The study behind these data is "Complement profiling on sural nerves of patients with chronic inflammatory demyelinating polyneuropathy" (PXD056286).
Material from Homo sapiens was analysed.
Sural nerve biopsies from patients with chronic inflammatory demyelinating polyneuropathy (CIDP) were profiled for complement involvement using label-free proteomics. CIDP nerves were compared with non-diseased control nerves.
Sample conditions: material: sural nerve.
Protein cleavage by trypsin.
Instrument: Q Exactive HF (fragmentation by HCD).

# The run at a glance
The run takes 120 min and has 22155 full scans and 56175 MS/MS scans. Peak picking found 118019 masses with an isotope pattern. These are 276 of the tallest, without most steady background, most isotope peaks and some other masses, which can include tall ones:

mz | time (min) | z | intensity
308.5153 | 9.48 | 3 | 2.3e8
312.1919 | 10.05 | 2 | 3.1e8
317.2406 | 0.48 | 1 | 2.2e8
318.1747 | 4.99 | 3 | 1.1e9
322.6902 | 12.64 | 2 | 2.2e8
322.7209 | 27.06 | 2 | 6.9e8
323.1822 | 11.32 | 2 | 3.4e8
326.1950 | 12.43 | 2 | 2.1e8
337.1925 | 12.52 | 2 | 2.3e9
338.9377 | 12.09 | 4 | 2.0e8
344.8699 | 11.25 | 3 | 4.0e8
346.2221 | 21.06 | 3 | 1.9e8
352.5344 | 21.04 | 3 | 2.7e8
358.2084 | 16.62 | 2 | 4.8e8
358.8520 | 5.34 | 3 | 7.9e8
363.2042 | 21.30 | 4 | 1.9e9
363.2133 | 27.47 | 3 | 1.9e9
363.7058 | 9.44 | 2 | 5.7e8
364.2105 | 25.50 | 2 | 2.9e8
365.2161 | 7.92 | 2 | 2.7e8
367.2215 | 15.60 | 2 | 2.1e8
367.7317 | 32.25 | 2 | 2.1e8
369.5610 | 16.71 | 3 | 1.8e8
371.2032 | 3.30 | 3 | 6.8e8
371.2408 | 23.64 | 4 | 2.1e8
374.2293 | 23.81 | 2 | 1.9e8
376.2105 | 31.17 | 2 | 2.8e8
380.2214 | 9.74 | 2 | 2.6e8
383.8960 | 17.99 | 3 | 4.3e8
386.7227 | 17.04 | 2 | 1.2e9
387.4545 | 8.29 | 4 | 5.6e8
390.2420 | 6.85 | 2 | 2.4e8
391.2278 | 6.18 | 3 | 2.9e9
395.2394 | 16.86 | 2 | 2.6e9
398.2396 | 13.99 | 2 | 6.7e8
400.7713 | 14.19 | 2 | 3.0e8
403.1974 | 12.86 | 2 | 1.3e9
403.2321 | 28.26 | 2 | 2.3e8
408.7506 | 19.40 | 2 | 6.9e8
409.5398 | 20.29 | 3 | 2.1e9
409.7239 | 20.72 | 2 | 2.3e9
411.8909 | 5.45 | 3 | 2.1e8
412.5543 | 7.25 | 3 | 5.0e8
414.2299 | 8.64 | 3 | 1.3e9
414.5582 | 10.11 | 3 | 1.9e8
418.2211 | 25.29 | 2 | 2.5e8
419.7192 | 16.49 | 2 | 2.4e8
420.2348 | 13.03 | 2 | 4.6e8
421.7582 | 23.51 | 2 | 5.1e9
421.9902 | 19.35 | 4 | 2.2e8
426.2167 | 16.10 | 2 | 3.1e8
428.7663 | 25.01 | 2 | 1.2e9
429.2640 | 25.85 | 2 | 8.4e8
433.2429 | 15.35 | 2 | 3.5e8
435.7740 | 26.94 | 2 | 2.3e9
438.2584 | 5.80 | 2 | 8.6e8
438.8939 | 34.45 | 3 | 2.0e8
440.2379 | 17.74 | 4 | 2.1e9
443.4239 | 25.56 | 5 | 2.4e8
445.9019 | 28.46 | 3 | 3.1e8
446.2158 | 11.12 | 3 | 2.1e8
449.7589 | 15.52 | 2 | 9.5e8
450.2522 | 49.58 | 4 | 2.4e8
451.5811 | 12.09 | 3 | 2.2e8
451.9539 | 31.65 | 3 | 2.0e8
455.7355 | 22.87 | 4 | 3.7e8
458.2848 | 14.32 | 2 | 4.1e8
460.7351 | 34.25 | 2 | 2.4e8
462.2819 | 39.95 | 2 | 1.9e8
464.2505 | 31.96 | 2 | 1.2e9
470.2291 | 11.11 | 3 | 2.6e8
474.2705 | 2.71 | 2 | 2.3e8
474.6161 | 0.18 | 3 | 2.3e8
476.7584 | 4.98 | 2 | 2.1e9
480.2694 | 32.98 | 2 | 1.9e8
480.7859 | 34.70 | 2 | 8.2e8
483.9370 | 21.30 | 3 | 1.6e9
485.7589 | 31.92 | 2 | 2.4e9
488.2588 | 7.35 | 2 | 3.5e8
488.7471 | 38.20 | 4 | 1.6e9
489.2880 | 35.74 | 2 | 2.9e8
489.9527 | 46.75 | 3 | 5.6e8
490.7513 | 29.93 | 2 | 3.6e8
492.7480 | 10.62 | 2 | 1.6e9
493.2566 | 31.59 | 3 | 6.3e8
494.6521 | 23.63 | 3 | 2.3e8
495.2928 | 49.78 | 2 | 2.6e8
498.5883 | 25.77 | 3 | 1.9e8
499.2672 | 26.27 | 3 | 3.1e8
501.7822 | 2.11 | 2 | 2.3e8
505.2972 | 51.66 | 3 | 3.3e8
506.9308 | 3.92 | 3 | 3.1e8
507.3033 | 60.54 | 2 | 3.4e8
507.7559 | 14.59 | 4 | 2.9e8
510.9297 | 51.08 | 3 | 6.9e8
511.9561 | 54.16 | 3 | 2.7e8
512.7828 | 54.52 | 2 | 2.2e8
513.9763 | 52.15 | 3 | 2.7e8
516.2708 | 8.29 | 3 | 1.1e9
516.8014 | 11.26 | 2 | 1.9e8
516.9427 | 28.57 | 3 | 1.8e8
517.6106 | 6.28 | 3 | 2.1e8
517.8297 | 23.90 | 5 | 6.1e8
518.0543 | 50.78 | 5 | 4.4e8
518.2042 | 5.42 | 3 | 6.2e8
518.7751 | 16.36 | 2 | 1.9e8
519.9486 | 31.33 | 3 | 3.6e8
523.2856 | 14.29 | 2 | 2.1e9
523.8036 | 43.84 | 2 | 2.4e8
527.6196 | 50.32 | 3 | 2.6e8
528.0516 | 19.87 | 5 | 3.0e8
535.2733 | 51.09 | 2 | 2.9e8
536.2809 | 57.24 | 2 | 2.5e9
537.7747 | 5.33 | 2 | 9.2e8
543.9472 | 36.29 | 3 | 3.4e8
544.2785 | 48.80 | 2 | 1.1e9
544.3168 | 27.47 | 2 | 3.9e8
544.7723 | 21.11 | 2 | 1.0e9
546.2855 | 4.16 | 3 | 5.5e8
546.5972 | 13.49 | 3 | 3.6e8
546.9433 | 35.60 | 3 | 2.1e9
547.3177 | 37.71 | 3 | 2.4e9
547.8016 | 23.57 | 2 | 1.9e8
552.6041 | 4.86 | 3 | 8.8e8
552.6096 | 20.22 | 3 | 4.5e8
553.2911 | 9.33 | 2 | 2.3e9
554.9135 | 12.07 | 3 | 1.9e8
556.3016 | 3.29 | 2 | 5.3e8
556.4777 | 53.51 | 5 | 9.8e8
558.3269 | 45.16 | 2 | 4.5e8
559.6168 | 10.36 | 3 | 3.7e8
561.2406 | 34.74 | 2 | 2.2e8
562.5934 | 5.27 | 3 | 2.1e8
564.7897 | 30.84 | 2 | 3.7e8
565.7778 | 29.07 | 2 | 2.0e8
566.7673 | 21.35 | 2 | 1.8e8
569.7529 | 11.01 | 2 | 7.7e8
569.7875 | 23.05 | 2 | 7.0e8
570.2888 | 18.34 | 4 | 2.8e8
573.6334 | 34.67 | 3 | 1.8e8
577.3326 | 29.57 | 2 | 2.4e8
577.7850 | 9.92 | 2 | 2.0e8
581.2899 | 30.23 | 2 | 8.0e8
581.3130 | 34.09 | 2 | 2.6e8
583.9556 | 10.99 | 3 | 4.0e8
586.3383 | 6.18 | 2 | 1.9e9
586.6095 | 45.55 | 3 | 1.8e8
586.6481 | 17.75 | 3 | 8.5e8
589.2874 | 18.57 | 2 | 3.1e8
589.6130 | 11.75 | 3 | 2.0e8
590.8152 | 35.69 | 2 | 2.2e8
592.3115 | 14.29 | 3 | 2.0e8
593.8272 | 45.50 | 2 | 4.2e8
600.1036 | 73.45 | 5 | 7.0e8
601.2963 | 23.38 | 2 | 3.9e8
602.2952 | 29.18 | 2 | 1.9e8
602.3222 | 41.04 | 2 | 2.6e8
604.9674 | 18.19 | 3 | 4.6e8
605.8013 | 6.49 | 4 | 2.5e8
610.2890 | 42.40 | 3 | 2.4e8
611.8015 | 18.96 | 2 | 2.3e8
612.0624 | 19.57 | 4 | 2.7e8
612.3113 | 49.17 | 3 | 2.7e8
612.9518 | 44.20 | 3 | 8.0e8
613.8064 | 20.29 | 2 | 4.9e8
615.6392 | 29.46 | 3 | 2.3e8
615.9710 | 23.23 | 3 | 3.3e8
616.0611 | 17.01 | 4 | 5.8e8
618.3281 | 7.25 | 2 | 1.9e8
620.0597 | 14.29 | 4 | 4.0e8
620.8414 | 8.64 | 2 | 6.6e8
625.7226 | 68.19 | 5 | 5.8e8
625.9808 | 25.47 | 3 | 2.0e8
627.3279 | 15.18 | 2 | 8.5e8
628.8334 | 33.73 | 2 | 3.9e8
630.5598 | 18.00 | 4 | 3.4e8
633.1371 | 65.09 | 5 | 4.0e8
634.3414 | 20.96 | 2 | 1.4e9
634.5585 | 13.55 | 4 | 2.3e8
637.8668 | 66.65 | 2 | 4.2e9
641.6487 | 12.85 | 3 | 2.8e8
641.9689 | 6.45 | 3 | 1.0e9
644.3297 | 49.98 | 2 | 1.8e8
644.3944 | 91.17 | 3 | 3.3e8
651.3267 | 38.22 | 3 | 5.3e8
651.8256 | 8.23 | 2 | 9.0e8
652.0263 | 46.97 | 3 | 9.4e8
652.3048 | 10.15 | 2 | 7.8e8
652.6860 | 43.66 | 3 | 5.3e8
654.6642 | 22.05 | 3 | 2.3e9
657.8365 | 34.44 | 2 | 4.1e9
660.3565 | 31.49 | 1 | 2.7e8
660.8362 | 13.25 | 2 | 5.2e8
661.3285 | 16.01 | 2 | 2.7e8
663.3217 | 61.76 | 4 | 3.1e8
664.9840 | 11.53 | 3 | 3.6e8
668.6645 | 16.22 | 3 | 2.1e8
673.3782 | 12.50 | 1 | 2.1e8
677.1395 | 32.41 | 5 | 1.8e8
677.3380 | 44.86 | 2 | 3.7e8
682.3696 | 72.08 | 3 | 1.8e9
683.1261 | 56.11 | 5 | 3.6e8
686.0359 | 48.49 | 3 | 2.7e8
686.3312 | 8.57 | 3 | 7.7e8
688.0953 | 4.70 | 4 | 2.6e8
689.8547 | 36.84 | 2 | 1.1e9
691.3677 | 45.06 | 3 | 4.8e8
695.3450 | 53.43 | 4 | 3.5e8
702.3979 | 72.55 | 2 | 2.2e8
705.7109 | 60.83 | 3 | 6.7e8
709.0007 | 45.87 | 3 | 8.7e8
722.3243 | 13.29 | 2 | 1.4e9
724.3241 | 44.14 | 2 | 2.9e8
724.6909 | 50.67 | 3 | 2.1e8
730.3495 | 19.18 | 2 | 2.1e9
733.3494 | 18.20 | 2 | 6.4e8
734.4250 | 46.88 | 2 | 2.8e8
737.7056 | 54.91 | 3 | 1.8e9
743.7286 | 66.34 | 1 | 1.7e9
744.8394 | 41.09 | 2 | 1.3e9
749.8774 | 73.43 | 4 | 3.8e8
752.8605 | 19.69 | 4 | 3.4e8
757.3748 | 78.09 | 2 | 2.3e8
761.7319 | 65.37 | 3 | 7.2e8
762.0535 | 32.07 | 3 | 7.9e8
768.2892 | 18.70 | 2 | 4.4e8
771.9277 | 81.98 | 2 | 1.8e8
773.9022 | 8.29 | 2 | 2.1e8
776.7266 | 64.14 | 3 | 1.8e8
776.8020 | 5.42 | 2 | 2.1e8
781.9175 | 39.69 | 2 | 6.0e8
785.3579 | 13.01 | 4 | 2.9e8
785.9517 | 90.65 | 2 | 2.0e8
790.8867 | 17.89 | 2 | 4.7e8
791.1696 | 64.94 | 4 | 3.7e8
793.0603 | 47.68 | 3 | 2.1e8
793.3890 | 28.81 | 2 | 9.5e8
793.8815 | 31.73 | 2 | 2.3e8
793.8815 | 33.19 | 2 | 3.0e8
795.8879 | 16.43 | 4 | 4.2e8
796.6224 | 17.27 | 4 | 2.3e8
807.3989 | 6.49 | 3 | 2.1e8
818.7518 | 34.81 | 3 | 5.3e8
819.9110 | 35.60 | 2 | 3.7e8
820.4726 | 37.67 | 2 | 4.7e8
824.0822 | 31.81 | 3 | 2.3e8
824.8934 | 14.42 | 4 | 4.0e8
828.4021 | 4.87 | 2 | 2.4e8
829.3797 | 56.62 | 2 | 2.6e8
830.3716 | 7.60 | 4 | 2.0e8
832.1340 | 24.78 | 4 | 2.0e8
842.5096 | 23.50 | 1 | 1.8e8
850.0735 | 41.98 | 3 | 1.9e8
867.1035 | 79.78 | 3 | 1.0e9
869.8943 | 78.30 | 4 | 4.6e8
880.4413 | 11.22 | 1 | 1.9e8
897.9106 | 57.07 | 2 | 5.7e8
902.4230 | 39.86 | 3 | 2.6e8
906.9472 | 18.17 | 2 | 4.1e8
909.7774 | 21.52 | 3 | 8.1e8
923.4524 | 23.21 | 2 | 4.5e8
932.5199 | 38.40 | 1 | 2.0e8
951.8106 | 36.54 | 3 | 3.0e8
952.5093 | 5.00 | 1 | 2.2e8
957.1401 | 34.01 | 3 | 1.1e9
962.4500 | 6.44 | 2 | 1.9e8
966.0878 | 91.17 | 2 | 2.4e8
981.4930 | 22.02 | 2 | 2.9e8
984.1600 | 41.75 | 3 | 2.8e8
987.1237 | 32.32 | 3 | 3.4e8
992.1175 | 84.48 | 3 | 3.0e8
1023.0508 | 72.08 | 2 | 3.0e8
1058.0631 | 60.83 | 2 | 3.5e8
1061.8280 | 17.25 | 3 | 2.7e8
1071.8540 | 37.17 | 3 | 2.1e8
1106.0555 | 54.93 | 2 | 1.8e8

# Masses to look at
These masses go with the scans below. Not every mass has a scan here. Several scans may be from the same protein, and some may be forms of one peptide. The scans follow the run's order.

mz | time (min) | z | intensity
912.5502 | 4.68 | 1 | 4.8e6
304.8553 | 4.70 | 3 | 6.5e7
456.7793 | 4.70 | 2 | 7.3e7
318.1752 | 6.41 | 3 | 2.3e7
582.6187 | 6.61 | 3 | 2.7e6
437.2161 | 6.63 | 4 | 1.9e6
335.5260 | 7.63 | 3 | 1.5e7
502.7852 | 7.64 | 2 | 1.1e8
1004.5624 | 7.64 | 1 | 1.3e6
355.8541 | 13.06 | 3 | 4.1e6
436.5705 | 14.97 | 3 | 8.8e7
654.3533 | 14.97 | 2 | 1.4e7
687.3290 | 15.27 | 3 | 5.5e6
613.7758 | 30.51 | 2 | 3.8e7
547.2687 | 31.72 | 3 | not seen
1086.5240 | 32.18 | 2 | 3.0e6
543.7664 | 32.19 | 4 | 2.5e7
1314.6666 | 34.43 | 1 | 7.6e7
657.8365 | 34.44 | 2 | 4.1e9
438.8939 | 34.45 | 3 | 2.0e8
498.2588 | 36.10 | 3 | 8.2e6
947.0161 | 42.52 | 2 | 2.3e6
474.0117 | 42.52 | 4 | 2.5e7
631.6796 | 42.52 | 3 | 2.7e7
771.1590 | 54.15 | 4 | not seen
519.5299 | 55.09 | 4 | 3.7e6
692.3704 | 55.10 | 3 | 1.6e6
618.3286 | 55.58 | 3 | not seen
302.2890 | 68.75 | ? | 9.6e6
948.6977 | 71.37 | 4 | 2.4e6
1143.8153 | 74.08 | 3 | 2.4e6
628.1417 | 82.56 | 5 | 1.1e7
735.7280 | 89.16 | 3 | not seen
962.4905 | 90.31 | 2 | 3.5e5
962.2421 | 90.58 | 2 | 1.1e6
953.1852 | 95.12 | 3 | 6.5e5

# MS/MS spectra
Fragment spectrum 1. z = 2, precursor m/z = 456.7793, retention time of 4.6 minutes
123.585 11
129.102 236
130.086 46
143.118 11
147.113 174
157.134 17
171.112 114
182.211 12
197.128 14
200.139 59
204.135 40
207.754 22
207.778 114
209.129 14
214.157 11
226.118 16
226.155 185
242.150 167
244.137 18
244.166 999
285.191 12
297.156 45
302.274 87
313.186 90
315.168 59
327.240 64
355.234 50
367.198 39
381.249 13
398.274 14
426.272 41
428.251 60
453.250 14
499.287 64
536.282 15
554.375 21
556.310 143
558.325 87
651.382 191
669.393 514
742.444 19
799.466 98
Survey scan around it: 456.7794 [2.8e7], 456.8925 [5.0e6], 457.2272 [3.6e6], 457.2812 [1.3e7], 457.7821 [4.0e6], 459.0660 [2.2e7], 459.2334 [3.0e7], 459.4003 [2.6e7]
Assignment: LGAIAKDPK (high)
Source protein: Collagen alpha-2(VI) chain (COL6A2, P12110)
Identified fragments:
ion	m/z
y2	244.17
b7	669.39
y1-H2O	129.10
b7-H2O	651.38
y2-H2O	226.16
y1	147.11
b3	242.15
b2	171.11
y8	799.47
internal GAIA	313.19
y5	558.33
a4	327.24
internal IAKD	428.25
internal AK	200.14
internal AKD	315.17
b4	355.23
y1-NH3	130.09
b5	426.27
y7	742.44
a5	398.27
a3	214.16
a2	143.12

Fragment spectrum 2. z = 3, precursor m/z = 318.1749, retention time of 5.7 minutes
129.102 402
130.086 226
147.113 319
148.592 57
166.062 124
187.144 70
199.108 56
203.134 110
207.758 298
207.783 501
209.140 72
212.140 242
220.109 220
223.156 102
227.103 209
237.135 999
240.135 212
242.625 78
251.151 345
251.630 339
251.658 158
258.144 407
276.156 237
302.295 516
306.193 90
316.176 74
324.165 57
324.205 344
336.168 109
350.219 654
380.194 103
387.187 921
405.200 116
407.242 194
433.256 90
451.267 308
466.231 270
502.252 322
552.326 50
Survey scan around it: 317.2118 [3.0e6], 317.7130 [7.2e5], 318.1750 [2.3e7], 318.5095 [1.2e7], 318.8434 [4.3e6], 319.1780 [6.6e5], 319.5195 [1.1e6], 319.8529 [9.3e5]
Assignment: VHLTPEEK (high)
Source protein: Hemoglobin subunit beta (HBB, P68871) (or a close relative)
Identified fragments:
ion	m/z
b2	237.14
y3-H2O	387.19
b3	350.22
y2-H2O	258.14
y1-H2O	129.10
internal HL	251.15
y4++	251.63
y4	502.25
y1	147.11
b4	451.27
y2	276.16
y1-NH3	130.09
internal PE	227.10
y3	405.20
internal HL-CO	223.16
b4-H2O	433.26
y4-H2O++	242.63
a2	209.14
internal TP	199.11

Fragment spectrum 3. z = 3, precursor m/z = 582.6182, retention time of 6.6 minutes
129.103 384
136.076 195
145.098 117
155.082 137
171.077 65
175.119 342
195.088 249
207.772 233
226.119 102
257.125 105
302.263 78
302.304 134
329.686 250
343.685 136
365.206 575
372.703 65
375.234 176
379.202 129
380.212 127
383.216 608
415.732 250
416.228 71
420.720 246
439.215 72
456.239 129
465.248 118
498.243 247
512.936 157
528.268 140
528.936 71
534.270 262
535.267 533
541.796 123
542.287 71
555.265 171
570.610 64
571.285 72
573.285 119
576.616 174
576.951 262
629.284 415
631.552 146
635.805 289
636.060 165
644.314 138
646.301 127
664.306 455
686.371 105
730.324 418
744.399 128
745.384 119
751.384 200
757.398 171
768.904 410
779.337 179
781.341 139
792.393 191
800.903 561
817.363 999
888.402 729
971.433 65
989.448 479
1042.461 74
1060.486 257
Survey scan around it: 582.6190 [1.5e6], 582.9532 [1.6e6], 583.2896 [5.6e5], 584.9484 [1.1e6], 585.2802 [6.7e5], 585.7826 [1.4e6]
Assignment: HGSKYLATASTMDHAR (high)
Source protein: Myelin basic protein (MBP, P02686)
Identified fragments:
ion	m/z
y7	817.36
y8	888.40
y3	383.22
y3-H2O	365.21
y9	989.45
y6	730.32
y5	629.28
y1	175.12
prec-H2O+++ isotope	576.95
y10	1060.49
b2	195.09
y4	498.24
b8-H2O++	420.72
imm. Y	136.08
prec-H2O+++	576.62
b7	757.40
b5-H2O	555.27
b6++	343.69
b7++	379.20
b9-H2O++	456.24
b5	573.29
b9++	465.25
y9-H2O	971.43

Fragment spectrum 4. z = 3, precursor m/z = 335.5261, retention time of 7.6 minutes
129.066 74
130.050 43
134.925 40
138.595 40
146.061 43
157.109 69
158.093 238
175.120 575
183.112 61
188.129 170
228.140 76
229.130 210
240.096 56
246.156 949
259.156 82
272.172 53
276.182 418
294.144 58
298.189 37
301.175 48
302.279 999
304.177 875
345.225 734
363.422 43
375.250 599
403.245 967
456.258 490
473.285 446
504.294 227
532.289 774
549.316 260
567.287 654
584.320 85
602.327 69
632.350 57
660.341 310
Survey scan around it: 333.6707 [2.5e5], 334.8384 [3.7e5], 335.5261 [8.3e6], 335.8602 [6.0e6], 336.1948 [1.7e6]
Assignment: RFVEQVAR (high)
Source protein: Collagen alpha-2(VI) chain (COL6A2, P12110)
Identified fragments:
ion	m/z
b3	403.25
y2	246.16
b2	304.18
b4	532.29
y3	345.23
a3	375.25
y1	175.12
y4-NH3	456.26
y4	473.29
a2	276.18
b5	660.34
y1-NH3	158.09
a4	504.29
y2-NH3	229.13
y5-H2O	584.32
y1-H2O	157.11
y5	602.33
a5	632.35

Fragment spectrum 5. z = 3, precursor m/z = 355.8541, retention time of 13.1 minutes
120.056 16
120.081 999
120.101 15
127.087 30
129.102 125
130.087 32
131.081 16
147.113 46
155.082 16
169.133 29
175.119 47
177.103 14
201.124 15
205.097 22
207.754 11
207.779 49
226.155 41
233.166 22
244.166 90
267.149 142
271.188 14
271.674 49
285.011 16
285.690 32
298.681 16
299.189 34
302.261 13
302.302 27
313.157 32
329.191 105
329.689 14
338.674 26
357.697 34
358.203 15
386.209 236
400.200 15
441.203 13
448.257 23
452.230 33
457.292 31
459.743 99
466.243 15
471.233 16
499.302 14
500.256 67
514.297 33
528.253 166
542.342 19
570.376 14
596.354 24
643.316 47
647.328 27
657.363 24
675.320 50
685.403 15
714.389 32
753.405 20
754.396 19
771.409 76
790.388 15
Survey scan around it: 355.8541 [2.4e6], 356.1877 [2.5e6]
Assignment: FFGGDR[+14.0157]GAPK (fairly high)
Source protein: Myelin basic protein (MBP, P02686)
Identified fragments:
ion	m/z
imm. F	120.08
y8++	386.21
a2	267.15
y1-H2O	129.10
y6++	329.19
y9++	459.74
y2	244.17
y8	771.41
y5++	271.67
y1	147.11
y2-H2O	226.16
y7++	357.70
y7	714.39
y1-NH3	130.09
y6	657.36
internal FG	205.10
y8-H2O	753.41
y5	542.34
internal FG-CO	177.10

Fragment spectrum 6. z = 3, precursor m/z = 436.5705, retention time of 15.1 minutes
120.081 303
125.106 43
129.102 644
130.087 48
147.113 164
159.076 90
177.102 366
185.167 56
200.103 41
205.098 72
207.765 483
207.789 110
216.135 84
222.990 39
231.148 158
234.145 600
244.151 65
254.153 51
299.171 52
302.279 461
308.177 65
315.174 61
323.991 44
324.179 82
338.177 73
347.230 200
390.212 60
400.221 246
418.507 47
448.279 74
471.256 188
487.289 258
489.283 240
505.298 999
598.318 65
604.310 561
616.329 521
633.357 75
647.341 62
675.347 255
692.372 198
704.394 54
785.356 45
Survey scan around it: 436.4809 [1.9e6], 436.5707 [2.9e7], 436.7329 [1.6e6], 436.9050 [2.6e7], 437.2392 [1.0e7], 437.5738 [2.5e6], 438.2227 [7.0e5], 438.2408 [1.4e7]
Assignment: GFKGVDAQGTLSK (high)
Source protein: Myelin basic protein (MBP, P02686)
Identified fragments:
ion	m/z
y5	505.30
y1-H2O	129.10
y2	234.15
b6	604.31
y6-NH3	616.33
a2	177.10
imm. F	120.08
y5-H2O	487.29
b7	675.35
internal KGVD	400.22
b5	489.28
y3	347.23
y1	147.11
internal GT	159.08
y2-H2O	216.14
y6	633.36
y4	448.28
b7++	338.18
b2	205.10
y5-H2O++	244.15
y6-H2O++	308.18
b4	390.21
y7	704.39
y1-NH3	130.09
internal AQ	200.10

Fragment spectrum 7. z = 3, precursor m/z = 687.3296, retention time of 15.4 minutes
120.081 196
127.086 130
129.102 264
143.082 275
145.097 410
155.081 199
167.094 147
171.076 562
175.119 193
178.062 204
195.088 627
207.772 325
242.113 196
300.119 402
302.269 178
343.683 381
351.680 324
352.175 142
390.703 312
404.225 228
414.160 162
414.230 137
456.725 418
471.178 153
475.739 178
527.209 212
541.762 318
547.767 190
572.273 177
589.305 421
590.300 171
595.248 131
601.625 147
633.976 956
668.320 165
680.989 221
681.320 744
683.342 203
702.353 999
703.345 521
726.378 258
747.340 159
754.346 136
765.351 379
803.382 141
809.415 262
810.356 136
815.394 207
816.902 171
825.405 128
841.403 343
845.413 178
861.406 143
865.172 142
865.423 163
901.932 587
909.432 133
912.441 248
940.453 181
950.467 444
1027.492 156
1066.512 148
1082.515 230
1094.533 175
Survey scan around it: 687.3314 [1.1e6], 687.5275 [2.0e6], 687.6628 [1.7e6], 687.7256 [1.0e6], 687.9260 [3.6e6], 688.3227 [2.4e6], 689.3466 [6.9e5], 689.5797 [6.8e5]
Assignment: no reliable match

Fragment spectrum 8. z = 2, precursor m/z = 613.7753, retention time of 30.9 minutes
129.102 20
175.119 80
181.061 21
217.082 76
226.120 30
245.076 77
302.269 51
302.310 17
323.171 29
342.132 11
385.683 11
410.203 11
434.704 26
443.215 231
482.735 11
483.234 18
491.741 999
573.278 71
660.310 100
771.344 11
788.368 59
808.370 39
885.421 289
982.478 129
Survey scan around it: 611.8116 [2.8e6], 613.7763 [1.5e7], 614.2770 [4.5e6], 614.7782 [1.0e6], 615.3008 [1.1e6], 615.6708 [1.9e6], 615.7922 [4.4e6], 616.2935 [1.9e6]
Assignment: unknown

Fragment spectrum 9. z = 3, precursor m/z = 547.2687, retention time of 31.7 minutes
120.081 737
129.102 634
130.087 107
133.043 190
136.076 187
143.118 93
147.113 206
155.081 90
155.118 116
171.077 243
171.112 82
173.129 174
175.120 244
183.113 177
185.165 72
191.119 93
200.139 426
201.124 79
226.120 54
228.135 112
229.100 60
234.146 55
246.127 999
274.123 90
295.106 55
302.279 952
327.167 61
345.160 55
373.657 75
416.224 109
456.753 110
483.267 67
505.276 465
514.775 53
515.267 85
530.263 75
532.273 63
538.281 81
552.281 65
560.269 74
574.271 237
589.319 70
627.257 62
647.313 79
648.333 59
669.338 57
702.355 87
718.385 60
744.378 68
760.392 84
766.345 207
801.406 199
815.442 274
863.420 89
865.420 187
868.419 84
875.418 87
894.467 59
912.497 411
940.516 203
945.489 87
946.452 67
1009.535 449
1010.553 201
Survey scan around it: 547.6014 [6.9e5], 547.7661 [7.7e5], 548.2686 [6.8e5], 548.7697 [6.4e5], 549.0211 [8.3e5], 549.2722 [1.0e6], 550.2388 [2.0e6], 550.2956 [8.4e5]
Assignment: C[+57.0215]LADGNPPPHFSISK (high)
Source protein: Cell surface glycoprotein MUC18 (MCAM, P43121)
Identified fragments:
ion	m/z
a2	246.13
imm. F	120.08
y1-H2O	129.10
y9++	505.28
y9	1009.54
y8	912.50
y7	815.44
y1	147.11
a1	133.04
y8++	456.75
y1-NH3	130.09
b2	274.12
y6	718.39
y12++	648.33
internal PHFSIS	669.34
y2	234.15
b3	345.16

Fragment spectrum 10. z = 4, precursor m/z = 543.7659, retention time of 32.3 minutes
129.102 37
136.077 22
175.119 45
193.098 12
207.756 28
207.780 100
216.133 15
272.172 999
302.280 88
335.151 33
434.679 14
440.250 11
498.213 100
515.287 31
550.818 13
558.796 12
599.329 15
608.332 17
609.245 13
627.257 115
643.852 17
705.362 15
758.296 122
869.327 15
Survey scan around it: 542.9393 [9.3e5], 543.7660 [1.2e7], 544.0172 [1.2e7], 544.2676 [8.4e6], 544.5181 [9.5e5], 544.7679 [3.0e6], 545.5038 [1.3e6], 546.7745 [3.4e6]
Assignment: SKIQKLESDVSAQMEYC[+57.0215]R (high)
Source protein: Fibrinogen beta chain (FGB, P02675)
Identified fragments:
ion	m/z
y5	758.30
y4	627.26
y3	498.21
y1	175.12
y2	335.15
b9++	515.29
imm. Y	136.08
b11++	608.33
b12++	643.85
b11-H2O++	599.33
b2	216.13
y6-NH3	869.33
y6-H2O++	434.68
y4-H2O	609.25
b4-NH3	440.25

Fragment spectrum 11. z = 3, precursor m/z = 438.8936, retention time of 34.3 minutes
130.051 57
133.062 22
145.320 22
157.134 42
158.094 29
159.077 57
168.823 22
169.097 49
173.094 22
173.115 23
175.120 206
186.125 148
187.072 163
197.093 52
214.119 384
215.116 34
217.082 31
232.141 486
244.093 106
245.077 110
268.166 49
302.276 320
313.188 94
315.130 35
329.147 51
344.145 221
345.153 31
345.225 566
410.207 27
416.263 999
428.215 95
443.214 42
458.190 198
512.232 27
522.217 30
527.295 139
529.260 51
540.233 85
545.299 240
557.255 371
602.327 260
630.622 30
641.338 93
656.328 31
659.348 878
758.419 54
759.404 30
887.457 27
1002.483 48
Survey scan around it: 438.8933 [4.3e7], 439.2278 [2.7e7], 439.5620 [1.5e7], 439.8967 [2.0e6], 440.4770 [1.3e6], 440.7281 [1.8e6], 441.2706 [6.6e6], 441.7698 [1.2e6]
Assignment: VNVDEVGGEALGR (high)
Source protein: Hemoglobin subunit beta (HBB, P68871) (or a close relative)
Identified fragments:
ion	m/z
y4	416.26
y7	659.35
y3	345.23
y2	232.14
b2	214.12
b5	557.26
y6	602.33
y5	545.30
internal VDE	344.15
y1	175.12
internal NVDE	458.19
internal GE	187.07
a2	186.13
y5-H2O	527.30
internal DE	245.08
internal GGE	244.09
b4	428.22
b3	313.19
y7-H2O	641.34
b5-NH3	540.23
internal GE-CO	159.08
y8	758.42
b2-NH3	197.09
a5	529.26
internal NVD	329.15
y10	1002.48
internal VDEV	443.21
internal GGEA	315.13
y2-NH3	215.12
internal DE-CO	217.08
b6	656.33
y1-NH3	158.09
y9	887.46
b4-H2O	410.21
y3++	173.12

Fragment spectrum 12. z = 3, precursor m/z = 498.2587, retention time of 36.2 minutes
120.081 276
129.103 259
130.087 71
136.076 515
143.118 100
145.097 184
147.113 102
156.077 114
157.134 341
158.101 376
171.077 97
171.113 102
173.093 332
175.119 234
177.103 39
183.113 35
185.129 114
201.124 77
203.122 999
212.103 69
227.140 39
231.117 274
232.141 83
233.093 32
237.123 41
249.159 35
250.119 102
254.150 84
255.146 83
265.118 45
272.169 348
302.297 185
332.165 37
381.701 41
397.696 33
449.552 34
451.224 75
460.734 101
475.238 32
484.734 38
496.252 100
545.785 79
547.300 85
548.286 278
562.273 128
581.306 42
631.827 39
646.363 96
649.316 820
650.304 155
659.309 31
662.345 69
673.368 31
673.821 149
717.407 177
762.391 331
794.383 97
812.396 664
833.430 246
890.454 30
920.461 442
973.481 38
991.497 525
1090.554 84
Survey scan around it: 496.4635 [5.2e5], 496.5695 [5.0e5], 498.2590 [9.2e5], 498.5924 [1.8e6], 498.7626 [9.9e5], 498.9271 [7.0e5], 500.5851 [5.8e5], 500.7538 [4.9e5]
Assignment: MVTAVASALSSRYH (high)
Source protein: Hemoglobin subunit gamma-1 (HBG1, P69891) (or a close relative)
Identified fragments:
ion	m/z
a2	203.12
y9	991.50
imm. Y	136.08
y8	920.46
internal AL-CO	157.13
internal TA	173.09
y6	762.39
b2	231.12
y7	833.43
internal TA-CO	145.10
y4	562.27
internal AL	185.13
y1	156.08
internal AV	171.11
y8++	460.73
internal AV-CO	143.12
y9++	496.25
y10	1090.55
y10++	545.79
internal VT	201.12
y11++	581.31
y6++	381.70
y12++	631.83
y9-H2O	973.48
b3	332.17
internal VT-H2O	183.11
y3	475.24

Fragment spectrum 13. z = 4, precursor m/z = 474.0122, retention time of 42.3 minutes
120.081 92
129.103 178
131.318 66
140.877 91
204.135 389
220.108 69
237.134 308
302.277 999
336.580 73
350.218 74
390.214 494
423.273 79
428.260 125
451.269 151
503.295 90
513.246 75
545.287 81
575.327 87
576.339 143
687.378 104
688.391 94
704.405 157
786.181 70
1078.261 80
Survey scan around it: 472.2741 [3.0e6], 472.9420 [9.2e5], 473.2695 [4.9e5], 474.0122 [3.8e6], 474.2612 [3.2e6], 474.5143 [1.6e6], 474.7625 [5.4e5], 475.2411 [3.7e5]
Compared with scan 2, this peptide measures about 940.52 Da heavier. The peaks in common include that scan's b2, b3 and b4.
Assignment: VHLTPEEKTAVNALWGK (fairly high)
Source protein: Hemoglobin subunit delta (HBD, P02042) (or a close relative)
Identified fragments:
ion	m/z
y3	390.21
y2	204.14
b2	237.13
y1-H2O	129.10
b4	451.27
y6	688.39
y4	503.30
b10-NH3++	545.29
a4	423.27
b3	350.22

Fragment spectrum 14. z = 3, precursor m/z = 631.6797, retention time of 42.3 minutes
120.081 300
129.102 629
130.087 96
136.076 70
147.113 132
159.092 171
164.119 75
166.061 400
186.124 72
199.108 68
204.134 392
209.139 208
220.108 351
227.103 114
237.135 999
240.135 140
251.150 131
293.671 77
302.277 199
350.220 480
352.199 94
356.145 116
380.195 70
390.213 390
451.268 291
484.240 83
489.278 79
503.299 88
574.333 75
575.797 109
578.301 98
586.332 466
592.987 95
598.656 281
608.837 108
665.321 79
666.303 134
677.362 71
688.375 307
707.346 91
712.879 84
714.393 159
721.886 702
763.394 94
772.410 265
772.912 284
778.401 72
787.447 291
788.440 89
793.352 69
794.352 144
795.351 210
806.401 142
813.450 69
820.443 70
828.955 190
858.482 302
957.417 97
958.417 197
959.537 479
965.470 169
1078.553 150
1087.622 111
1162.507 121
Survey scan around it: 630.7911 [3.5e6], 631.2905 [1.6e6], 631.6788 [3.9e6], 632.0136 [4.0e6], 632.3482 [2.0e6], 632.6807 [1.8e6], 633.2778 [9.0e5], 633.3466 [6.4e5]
The same neutral mass as scan 13, in a different charge state and at about the same time. The peaks in common include that scan's b2, b3, b4, y2, y3, y4 and y6.
Assignment: VHLTPEEKTAVNALWGK (high)
Source protein: Hemoglobin subunit delta (HBD, P02042) (or a close relative)
Identified fragments:
ion	m/z
b2	237.14
y13++	721.89
y1-H2O	129.10
b3	350.22
y9	959.54
y2	204.13
y3	390.21
y6	688.38
y8	858.48
b4	451.27
y7	787.45
y14++ isotope	772.91
y16+++	598.66
y14++	772.41
a2	209.14
y15++	828.96
imm. W	159.09
b7	806.40
y1	147.11
internal HL	251.15
internal PEE	356.15
internal PE	227.10
y10	1087.62
y11++	608.84
y1-NH3	130.09
internal HLT	352.20
y4	503.30
y13-H2O++	712.88
internal PEEK	484.24
y5	574.33
y2-H2O	186.12
b6	677.36
y15-NH3++	820.44
internal TP	199.11

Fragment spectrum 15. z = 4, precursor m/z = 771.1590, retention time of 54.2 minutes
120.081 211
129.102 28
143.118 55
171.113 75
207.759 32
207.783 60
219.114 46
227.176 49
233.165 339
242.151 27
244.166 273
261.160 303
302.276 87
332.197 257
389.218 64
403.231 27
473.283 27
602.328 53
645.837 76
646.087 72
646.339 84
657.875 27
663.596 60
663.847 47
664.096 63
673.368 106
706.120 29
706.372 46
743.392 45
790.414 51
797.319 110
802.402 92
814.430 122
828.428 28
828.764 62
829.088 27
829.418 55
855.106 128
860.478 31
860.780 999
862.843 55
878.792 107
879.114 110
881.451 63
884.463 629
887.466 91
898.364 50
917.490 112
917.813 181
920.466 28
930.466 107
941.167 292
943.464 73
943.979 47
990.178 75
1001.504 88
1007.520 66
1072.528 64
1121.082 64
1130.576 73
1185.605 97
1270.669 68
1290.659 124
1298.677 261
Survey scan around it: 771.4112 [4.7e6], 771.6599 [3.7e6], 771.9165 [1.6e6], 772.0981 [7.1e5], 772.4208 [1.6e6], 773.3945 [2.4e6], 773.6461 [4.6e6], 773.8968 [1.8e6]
Assignment: LFAVAPNQNLKEQ[+0.9840]GLRDIASTPHELYR (medium)
Source protein: Collagen alpha-2(VI) chain (COL6A2, P12110), if the peptide is right
Identified fragments:
ion	m/z
y22+++	860.78
y23+++	884.46
a2	233.17
b2	261.16
y25+++	941.17
b3	332.20
imm. F	120.08
y22++	1290.66
y6	814.43
y24+++	917.49
internal AV	171.11
y26+++	990.18
y16++	943.46
y17++	1007.52
y19++	1121.08
internal FAVA	389.22
y21+++ isotope	828.76
internal AV-CO	143.12
y20+++	790.41
internal FA	219.11
y25++++ isotope	706.37
y25++++	706.12
y21+++	828.43
internal AVA	242.15

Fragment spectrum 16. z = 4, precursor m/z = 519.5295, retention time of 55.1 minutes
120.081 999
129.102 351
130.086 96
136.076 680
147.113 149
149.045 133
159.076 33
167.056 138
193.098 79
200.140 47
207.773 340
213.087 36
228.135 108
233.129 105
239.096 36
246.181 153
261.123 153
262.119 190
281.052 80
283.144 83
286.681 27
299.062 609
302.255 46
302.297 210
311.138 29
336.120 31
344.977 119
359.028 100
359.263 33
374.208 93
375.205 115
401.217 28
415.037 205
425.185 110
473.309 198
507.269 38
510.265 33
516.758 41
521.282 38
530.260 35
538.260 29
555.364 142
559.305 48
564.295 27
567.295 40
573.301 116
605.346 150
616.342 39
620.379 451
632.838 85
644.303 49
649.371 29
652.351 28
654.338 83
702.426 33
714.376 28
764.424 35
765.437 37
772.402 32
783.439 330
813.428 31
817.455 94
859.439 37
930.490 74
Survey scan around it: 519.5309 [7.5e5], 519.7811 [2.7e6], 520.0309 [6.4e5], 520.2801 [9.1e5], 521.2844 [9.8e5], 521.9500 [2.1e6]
Assignment: GTKNENKPYLFYFNIVK (high)
Source protein: Choline transporter-like protein 2 (SLC44A2, Q8IWA5)
Identified fragments:
ion	m/z
imm. F	120.08
imm. Y	136.08
y5	620.38
y1-H2O	129.10
y6	783.44
y4	473.31
internal FN	262.12
y2	246.18
internal PY	261.12
y1	147.11
b10++	573.30
internal FNI	375.21
internal YFN	425.19
internal NI	228.14
internal PY-CO	233.13
y1-NH3	130.09
internal PYL	374.21
internal FY-CO	283.14
b6	644.30
internal NI-CO	200.14
b9++	516.76
b5	530.26
b2	159.08
y3	359.26
b7	772.40
internal FY	311.14
b4	401.22
y10++	652.35
b10-H2O++	564.30
Another precursor seems to contribute: GYDFPAVLR/2 at m/z 519.27, with b3 336.12, y5 555.36, y6 702.43, y7 817.46

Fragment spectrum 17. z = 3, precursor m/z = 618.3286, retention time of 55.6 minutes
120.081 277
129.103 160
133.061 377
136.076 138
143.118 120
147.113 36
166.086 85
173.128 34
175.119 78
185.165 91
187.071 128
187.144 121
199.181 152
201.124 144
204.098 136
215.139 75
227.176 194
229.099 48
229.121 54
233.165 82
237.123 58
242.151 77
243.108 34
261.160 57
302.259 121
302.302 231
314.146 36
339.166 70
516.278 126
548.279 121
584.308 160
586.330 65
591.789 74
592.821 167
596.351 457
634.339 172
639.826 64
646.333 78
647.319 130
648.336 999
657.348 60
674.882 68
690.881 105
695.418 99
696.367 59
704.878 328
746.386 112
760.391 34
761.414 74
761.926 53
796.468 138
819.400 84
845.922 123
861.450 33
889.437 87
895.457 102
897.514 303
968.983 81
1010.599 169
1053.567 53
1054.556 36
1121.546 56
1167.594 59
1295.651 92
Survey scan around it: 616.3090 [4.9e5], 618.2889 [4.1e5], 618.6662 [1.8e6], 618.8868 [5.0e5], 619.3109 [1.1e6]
Assignment: ISHYRPWINQILQAN (fairly high)
Source protein: Chymase (CMA1, P23946)
Identified fragments:
ion	m/z
b10++	648.34
y1	133.06
b11++	704.88
b9++	584.31
b2	201.12
imm. Y	136.08
y2	204.10
y2-NH3	187.07
b12++	761.41
b10-NH3++	639.83
b5	657.35
b11-NH3++	696.37
b8	1053.57
y3-H2O	314.15
a2	173.13
y14-H2O++	861.45

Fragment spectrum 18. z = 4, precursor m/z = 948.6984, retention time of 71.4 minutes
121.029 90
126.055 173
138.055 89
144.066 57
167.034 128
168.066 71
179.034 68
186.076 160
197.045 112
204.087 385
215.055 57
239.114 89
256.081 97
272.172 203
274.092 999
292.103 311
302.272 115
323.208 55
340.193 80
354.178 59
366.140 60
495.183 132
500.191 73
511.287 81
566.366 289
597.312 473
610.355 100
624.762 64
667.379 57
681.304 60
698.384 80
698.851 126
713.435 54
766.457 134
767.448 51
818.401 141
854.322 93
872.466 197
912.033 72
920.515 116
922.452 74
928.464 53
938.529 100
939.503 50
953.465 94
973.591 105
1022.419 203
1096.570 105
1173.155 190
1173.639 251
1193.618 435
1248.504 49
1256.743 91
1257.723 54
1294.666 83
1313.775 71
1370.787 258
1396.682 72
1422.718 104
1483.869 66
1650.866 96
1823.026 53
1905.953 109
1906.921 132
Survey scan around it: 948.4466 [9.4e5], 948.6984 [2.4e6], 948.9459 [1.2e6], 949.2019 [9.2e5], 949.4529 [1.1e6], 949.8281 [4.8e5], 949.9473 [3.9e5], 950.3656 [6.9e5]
Assignment: THTC[+57.0215]PPC[+57.0215]PAPELLGGPSVFLFPPKPK, carrying O-linked sugar of composition HexNAc1Hex1NeuAc2 (+947.323 Da) at an undetermined site (fairly high)
Source protein: Immunoglobulin gamma-1 heavy chain (P0DOX5) (or a close relative)
Identified fragments:
ion	m/z
NeuAc-H2O oxonium	274.09
HexNAc oxonium	204.09
NeuAc oxonium	292.10
y5	566.37
y13	1370.79
b9	1022.42
y22++	1173.16
HexNAc-H2O oxonium	186.08
y8	973.59
Y0++	1422.72
y18-H2O++	938.53
b7	854.32
y11	1256.74
HexNAc fragment oxonium	138.06
b2	239.11
y24-H2O++	1294.67
b4	500.19
y17++	912.03
HexNAc-2H2O oxonium	168.07
y12	1313.78
y14	1483.87
b11++	624.76
b12++	681.30
HexHexNAc oxonium	366.14
HexNAc fragment oxonium	144.07
internal PPK	323.21
y6	713.44
y17	1823.03
b11	1248.50

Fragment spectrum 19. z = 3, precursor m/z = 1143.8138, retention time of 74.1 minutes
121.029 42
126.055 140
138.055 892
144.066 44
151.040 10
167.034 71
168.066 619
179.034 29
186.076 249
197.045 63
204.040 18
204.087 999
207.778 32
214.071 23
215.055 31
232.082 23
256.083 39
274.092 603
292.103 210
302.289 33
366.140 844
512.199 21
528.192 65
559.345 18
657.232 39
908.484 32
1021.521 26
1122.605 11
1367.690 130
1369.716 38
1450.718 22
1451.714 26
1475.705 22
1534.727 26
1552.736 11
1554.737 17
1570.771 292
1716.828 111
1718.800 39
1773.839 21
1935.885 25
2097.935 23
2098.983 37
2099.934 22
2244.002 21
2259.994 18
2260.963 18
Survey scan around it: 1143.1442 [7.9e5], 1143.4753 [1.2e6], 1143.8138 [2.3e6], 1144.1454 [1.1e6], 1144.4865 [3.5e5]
Assignment: N[+2059.7349]MTLFSDLVAEK at M+2 (fairly high)
Source protein: Collagen alpha-2(VI) chain (COL6A2, P12110)
Identified fragments:
ion	m/z
HexNAc oxonium	204.09
HexNAc fragment oxonium	138.06
HexHexNAc oxonium	366.14
HexNAc-2H2O oxonium	168.07
NeuAc-H2O oxonium	274.09
Y1	1570.77
HexNAc-H2O oxonium	186.08
NeuAc oxonium	292.10
Y0	1367.69
Y1+Fuc	1716.83
Hex2HexNAc oxonium	528.19
HexNAc fragment oxonium	144.07
HexHexNAcNeuAc oxonium	657.23
y8	908.48
b9	1021.52
Y3	1935.89
Y4	2097.94
Y2	1773.84
HexHexNAcFuc oxonium	512.20
Y5	2259.99
y5	559.35
y10	1122.61

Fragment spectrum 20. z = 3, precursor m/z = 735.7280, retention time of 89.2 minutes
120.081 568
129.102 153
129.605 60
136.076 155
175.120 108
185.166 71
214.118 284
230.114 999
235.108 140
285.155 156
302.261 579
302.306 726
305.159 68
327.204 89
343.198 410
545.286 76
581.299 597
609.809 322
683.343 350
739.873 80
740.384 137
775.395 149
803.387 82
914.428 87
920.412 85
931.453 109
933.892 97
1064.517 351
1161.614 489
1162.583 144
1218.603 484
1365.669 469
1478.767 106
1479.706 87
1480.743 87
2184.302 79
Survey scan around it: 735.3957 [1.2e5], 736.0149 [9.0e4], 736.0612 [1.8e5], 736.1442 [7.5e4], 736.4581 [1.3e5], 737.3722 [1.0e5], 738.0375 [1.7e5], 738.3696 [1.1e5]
Assignment: TQLVNVAIFGPPWMAFKER at M+1 (high)
Source protein: Cell surface glycoprotein MUC18 (MCAM, P43121)
Identified fragments:
ion	m/z
b2	230.11
y9++	581.30
imm. F	120.08
y10	1218.60
y11	1365.67
b3	343.20
y8	1064.52
y11++	683.34
y10++	609.81
internal VN	214.12
internal NVA	285.16
y13++	775.40
y1	175.12
y12	1478.77
internal LVN	327.20
y12++	739.87

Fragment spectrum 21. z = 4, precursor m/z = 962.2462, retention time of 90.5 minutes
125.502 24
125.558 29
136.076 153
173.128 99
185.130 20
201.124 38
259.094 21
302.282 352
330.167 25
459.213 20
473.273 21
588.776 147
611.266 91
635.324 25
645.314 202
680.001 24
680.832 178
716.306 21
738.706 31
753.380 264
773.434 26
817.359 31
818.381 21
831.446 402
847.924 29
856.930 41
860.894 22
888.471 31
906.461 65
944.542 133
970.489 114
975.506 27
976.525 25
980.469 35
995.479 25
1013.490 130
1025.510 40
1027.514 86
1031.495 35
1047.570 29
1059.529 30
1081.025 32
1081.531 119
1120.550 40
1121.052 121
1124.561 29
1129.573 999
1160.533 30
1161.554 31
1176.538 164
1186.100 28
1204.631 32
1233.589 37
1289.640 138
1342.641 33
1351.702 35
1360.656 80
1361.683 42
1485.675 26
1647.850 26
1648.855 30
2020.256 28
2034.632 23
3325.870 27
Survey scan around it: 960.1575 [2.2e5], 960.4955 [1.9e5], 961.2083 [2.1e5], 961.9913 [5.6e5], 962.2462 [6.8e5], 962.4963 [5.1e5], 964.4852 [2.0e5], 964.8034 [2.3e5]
Assignment: TVEEGAETPVYLALLPPDATEPQGQLVHDKVVQNW at M+2 (fairly high)
Source protein: Carbonyl reductase [NADPH] 3 (CBR3, O75828)
Identified fragments:
ion	m/z
y20++	1129.57
y20+++	753.38
b11	1176.54
imm. Y	136.08
b12	1289.64
b10	1013.49
y20-NH3++	1121.05
y19++ isotope	1081.53
a2	173.13
internal PPDATE	611.27
b13	1360.66
y8	1025.51
y20-H2O++	1120.55
b2	201.12
b13-H2O	1342.64
y19++	1081.03
y7	888.47
b8	817.36
y14 isotope	1648.86
y21++	1186.10
y6	773.43
y14	1647.85
b3	330.17
b10-H2O	995.48
b7	716.31
internal EE	259.09
internal PVYL	473.27
internal LA	185.13
b4	459.21

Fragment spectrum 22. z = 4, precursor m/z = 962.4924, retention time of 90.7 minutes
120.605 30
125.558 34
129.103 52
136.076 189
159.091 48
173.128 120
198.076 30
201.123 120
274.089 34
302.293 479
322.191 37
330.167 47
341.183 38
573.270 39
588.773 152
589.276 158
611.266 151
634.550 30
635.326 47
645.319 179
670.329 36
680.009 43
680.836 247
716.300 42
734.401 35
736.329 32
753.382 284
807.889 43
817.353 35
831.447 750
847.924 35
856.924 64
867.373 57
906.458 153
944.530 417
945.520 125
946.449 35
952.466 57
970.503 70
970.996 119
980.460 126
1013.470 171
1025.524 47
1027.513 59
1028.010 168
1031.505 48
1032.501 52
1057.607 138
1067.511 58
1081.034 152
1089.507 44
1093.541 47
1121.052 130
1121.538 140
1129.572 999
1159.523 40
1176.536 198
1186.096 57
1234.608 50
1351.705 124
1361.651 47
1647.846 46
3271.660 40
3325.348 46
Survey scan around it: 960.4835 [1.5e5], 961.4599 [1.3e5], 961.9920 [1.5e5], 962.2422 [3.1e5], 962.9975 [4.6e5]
Assignment: TVEEGAETPVYLALLPPDATEPQGQLVHDKVVQNW at M+3 (fairly high)
Source protein: Carbonyl reductase [NADPH] 3 (CBR3, O75828)
Identified fragments:
ion	m/z
y20++	1129.57
y20+++	753.38
b11	1176.54
imm. Y	136.08
b10	1013.47
y19++	1081.03
internal PPDATE	611.27
y20-NH3++	1121.05
b2	201.12
a2	173.13
y21++	1186.10
y18++	1032.50
imm. W	159.09
b3	330.17
y8	1025.52
y14	1647.85
b7	716.30
b8	817.35

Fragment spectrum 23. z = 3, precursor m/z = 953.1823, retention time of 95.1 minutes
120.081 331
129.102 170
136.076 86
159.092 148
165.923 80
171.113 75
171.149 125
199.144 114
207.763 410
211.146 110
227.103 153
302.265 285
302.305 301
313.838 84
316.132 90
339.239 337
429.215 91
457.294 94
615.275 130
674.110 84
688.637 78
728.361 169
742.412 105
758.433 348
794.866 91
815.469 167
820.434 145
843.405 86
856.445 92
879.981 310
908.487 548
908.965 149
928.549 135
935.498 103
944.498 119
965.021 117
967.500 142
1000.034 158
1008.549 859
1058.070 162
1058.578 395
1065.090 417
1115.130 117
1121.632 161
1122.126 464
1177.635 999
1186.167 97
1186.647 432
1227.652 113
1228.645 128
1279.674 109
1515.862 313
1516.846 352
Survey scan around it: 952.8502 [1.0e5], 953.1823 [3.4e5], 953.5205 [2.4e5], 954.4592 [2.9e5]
Assignment: IGEWELIQESGVPLKPLFGPGYTGIR at M+1 (fairly high)
Source protein: Ubiquitin carboxyl-terminal hydrolase 5 (USP5, P45974)
Identified fragments:
ion	m/z
y11	1177.64
y19++	1008.55
y21++ isotope	1122.13
y20++	1065.09
y14++	758.43
internal PLK	339.24
imm. F	120.08
y14	1515.86
b16-H2O++	879.98
b6	728.36
y21++	1121.63
y19-NH3++	1000.03
imm. W	159.09
y8	820.43
y9	967.50
b5	615.28
internal PL	211.15
internal WEL	429.22
imm. Y	136.08
b2	171.11

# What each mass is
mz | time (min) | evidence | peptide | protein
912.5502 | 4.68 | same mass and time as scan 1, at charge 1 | LGAIAKDPK | COL6A2
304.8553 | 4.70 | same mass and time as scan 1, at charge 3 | LGAIAKDPK | COL6A2
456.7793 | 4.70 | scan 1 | LGAIAKDPK | COL6A2
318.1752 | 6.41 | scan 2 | VHLTPEEK | HBB (or a close relative)
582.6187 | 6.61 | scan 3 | HGSKYLATASTMDHAR | MBP
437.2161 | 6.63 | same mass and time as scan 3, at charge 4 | HGSKYLATASTMDHAR | MBP
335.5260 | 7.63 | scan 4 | RFVEQVAR | COL6A2
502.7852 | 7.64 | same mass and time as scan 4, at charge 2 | RFVEQVAR | COL6A2
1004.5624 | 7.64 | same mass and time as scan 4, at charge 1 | RFVEQVAR | COL6A2
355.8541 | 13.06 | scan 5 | FFGGDR[+14.0157]GAPK | MBP
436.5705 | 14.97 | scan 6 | GFKGVDAQGTLSK | MBP
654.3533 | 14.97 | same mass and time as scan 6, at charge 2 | GFKGVDAQGTLSK | MBP
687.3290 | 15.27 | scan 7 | not assigned | -
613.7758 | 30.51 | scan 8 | not assigned | -
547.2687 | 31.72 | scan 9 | C[+57.0215]LADGNPPPHFSISK | MCAM
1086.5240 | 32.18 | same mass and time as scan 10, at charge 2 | SKIQKLESDVSAQMEYC[+57.0215]R | FGB
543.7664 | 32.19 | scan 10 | SKIQKLESDVSAQMEYC[+57.0215]R | FGB
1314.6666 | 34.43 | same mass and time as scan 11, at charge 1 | VNVDEVGGEALGR | HBB (or a close relative)
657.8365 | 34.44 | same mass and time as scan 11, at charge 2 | VNVDEVGGEALGR | HBB (or a close relative)
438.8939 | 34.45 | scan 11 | VNVDEVGGEALGR | HBB (or a close relative)
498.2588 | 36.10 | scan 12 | MVTAVASALSSRYH | HBG1 (or a close relative)
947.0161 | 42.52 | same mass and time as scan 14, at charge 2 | VHLTPEEKTAVNALWGK | HBD (or a close relative)
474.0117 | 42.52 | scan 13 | VHLTPEEKTAVNALWGK | HBD (or a close relative)
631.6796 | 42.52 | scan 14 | VHLTPEEKTAVNALWGK | HBD (or a close relative)
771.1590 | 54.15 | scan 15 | LFAVAPNQNLKEQ[+0.9840]GLRDIASTPHELYR (uncertain) | COL6A2, if the peptide is right
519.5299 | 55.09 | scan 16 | GTKNENKPYLFYFNIVK | SLC44A2
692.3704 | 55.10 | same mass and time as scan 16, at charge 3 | GTKNENKPYLFYFNIVK | SLC44A2
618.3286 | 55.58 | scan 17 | ISHYRPWINQILQAN | CMA1
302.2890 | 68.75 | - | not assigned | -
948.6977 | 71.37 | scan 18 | THTC[+57.0215]PPC[+57.0215]PAPELLGGPSVFLFPPKPK, carrying O-linked sugar of composition HexNAc1Hex1NeuAc2 (+947.323 Da) at an undetermined site | Immunoglobulin gamma-1 heavy chain (P0DOX5) (or a close relative)
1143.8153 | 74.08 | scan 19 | N[+2059.7349]MTLFSDLVAEK at M+2 | COL6A2
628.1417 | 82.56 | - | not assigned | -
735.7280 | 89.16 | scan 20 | TQLVNVAIFGPPWMAFKER at M+1 | MCAM
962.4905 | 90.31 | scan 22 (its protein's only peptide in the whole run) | TVEEGAETPVYLALLPPDATEPQGQLVHDKVVQNW at M+3 | CBR3 (rests on one peptide)
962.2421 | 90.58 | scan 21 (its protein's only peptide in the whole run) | TVEEGAETPVYLALLPPDATEPQGQLVHDKVVQNW at M+2 | CBR3 (rests on one peptide)
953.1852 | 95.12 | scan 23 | IGEWELIQESGVPLKPLFGPGYTGIR at M+1 | USP5

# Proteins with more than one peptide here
- Scans 1, 4 and 19: 3 peptides of Collagen alpha-2(VI) chain (COL6A2, P12110). These scans cover residues 645-653, 785-796 and 854-861 of its 1019 residues. Scan 15 may belong here too.
- Scans 2 and 11: 2 peptides of Hemoglobin subunit beta (HBB, P68871). These scans cover residues 2-9 and 19-31 of its 147 residues. 1 of the peptides could also come from a close relative.
- Scans 3, 5 and 6: 3 peptides of Myelin basic protein (MBP, P02686). These scans cover residues 144-159, 178-187 and 274-286 of its 304 residues.
- Scans 9 and 20: 2 peptides of Cell surface glycoprotein MUC18 (MCAM, P43121). These scans cover residues 272-286 and 420-438 of its 646 residues.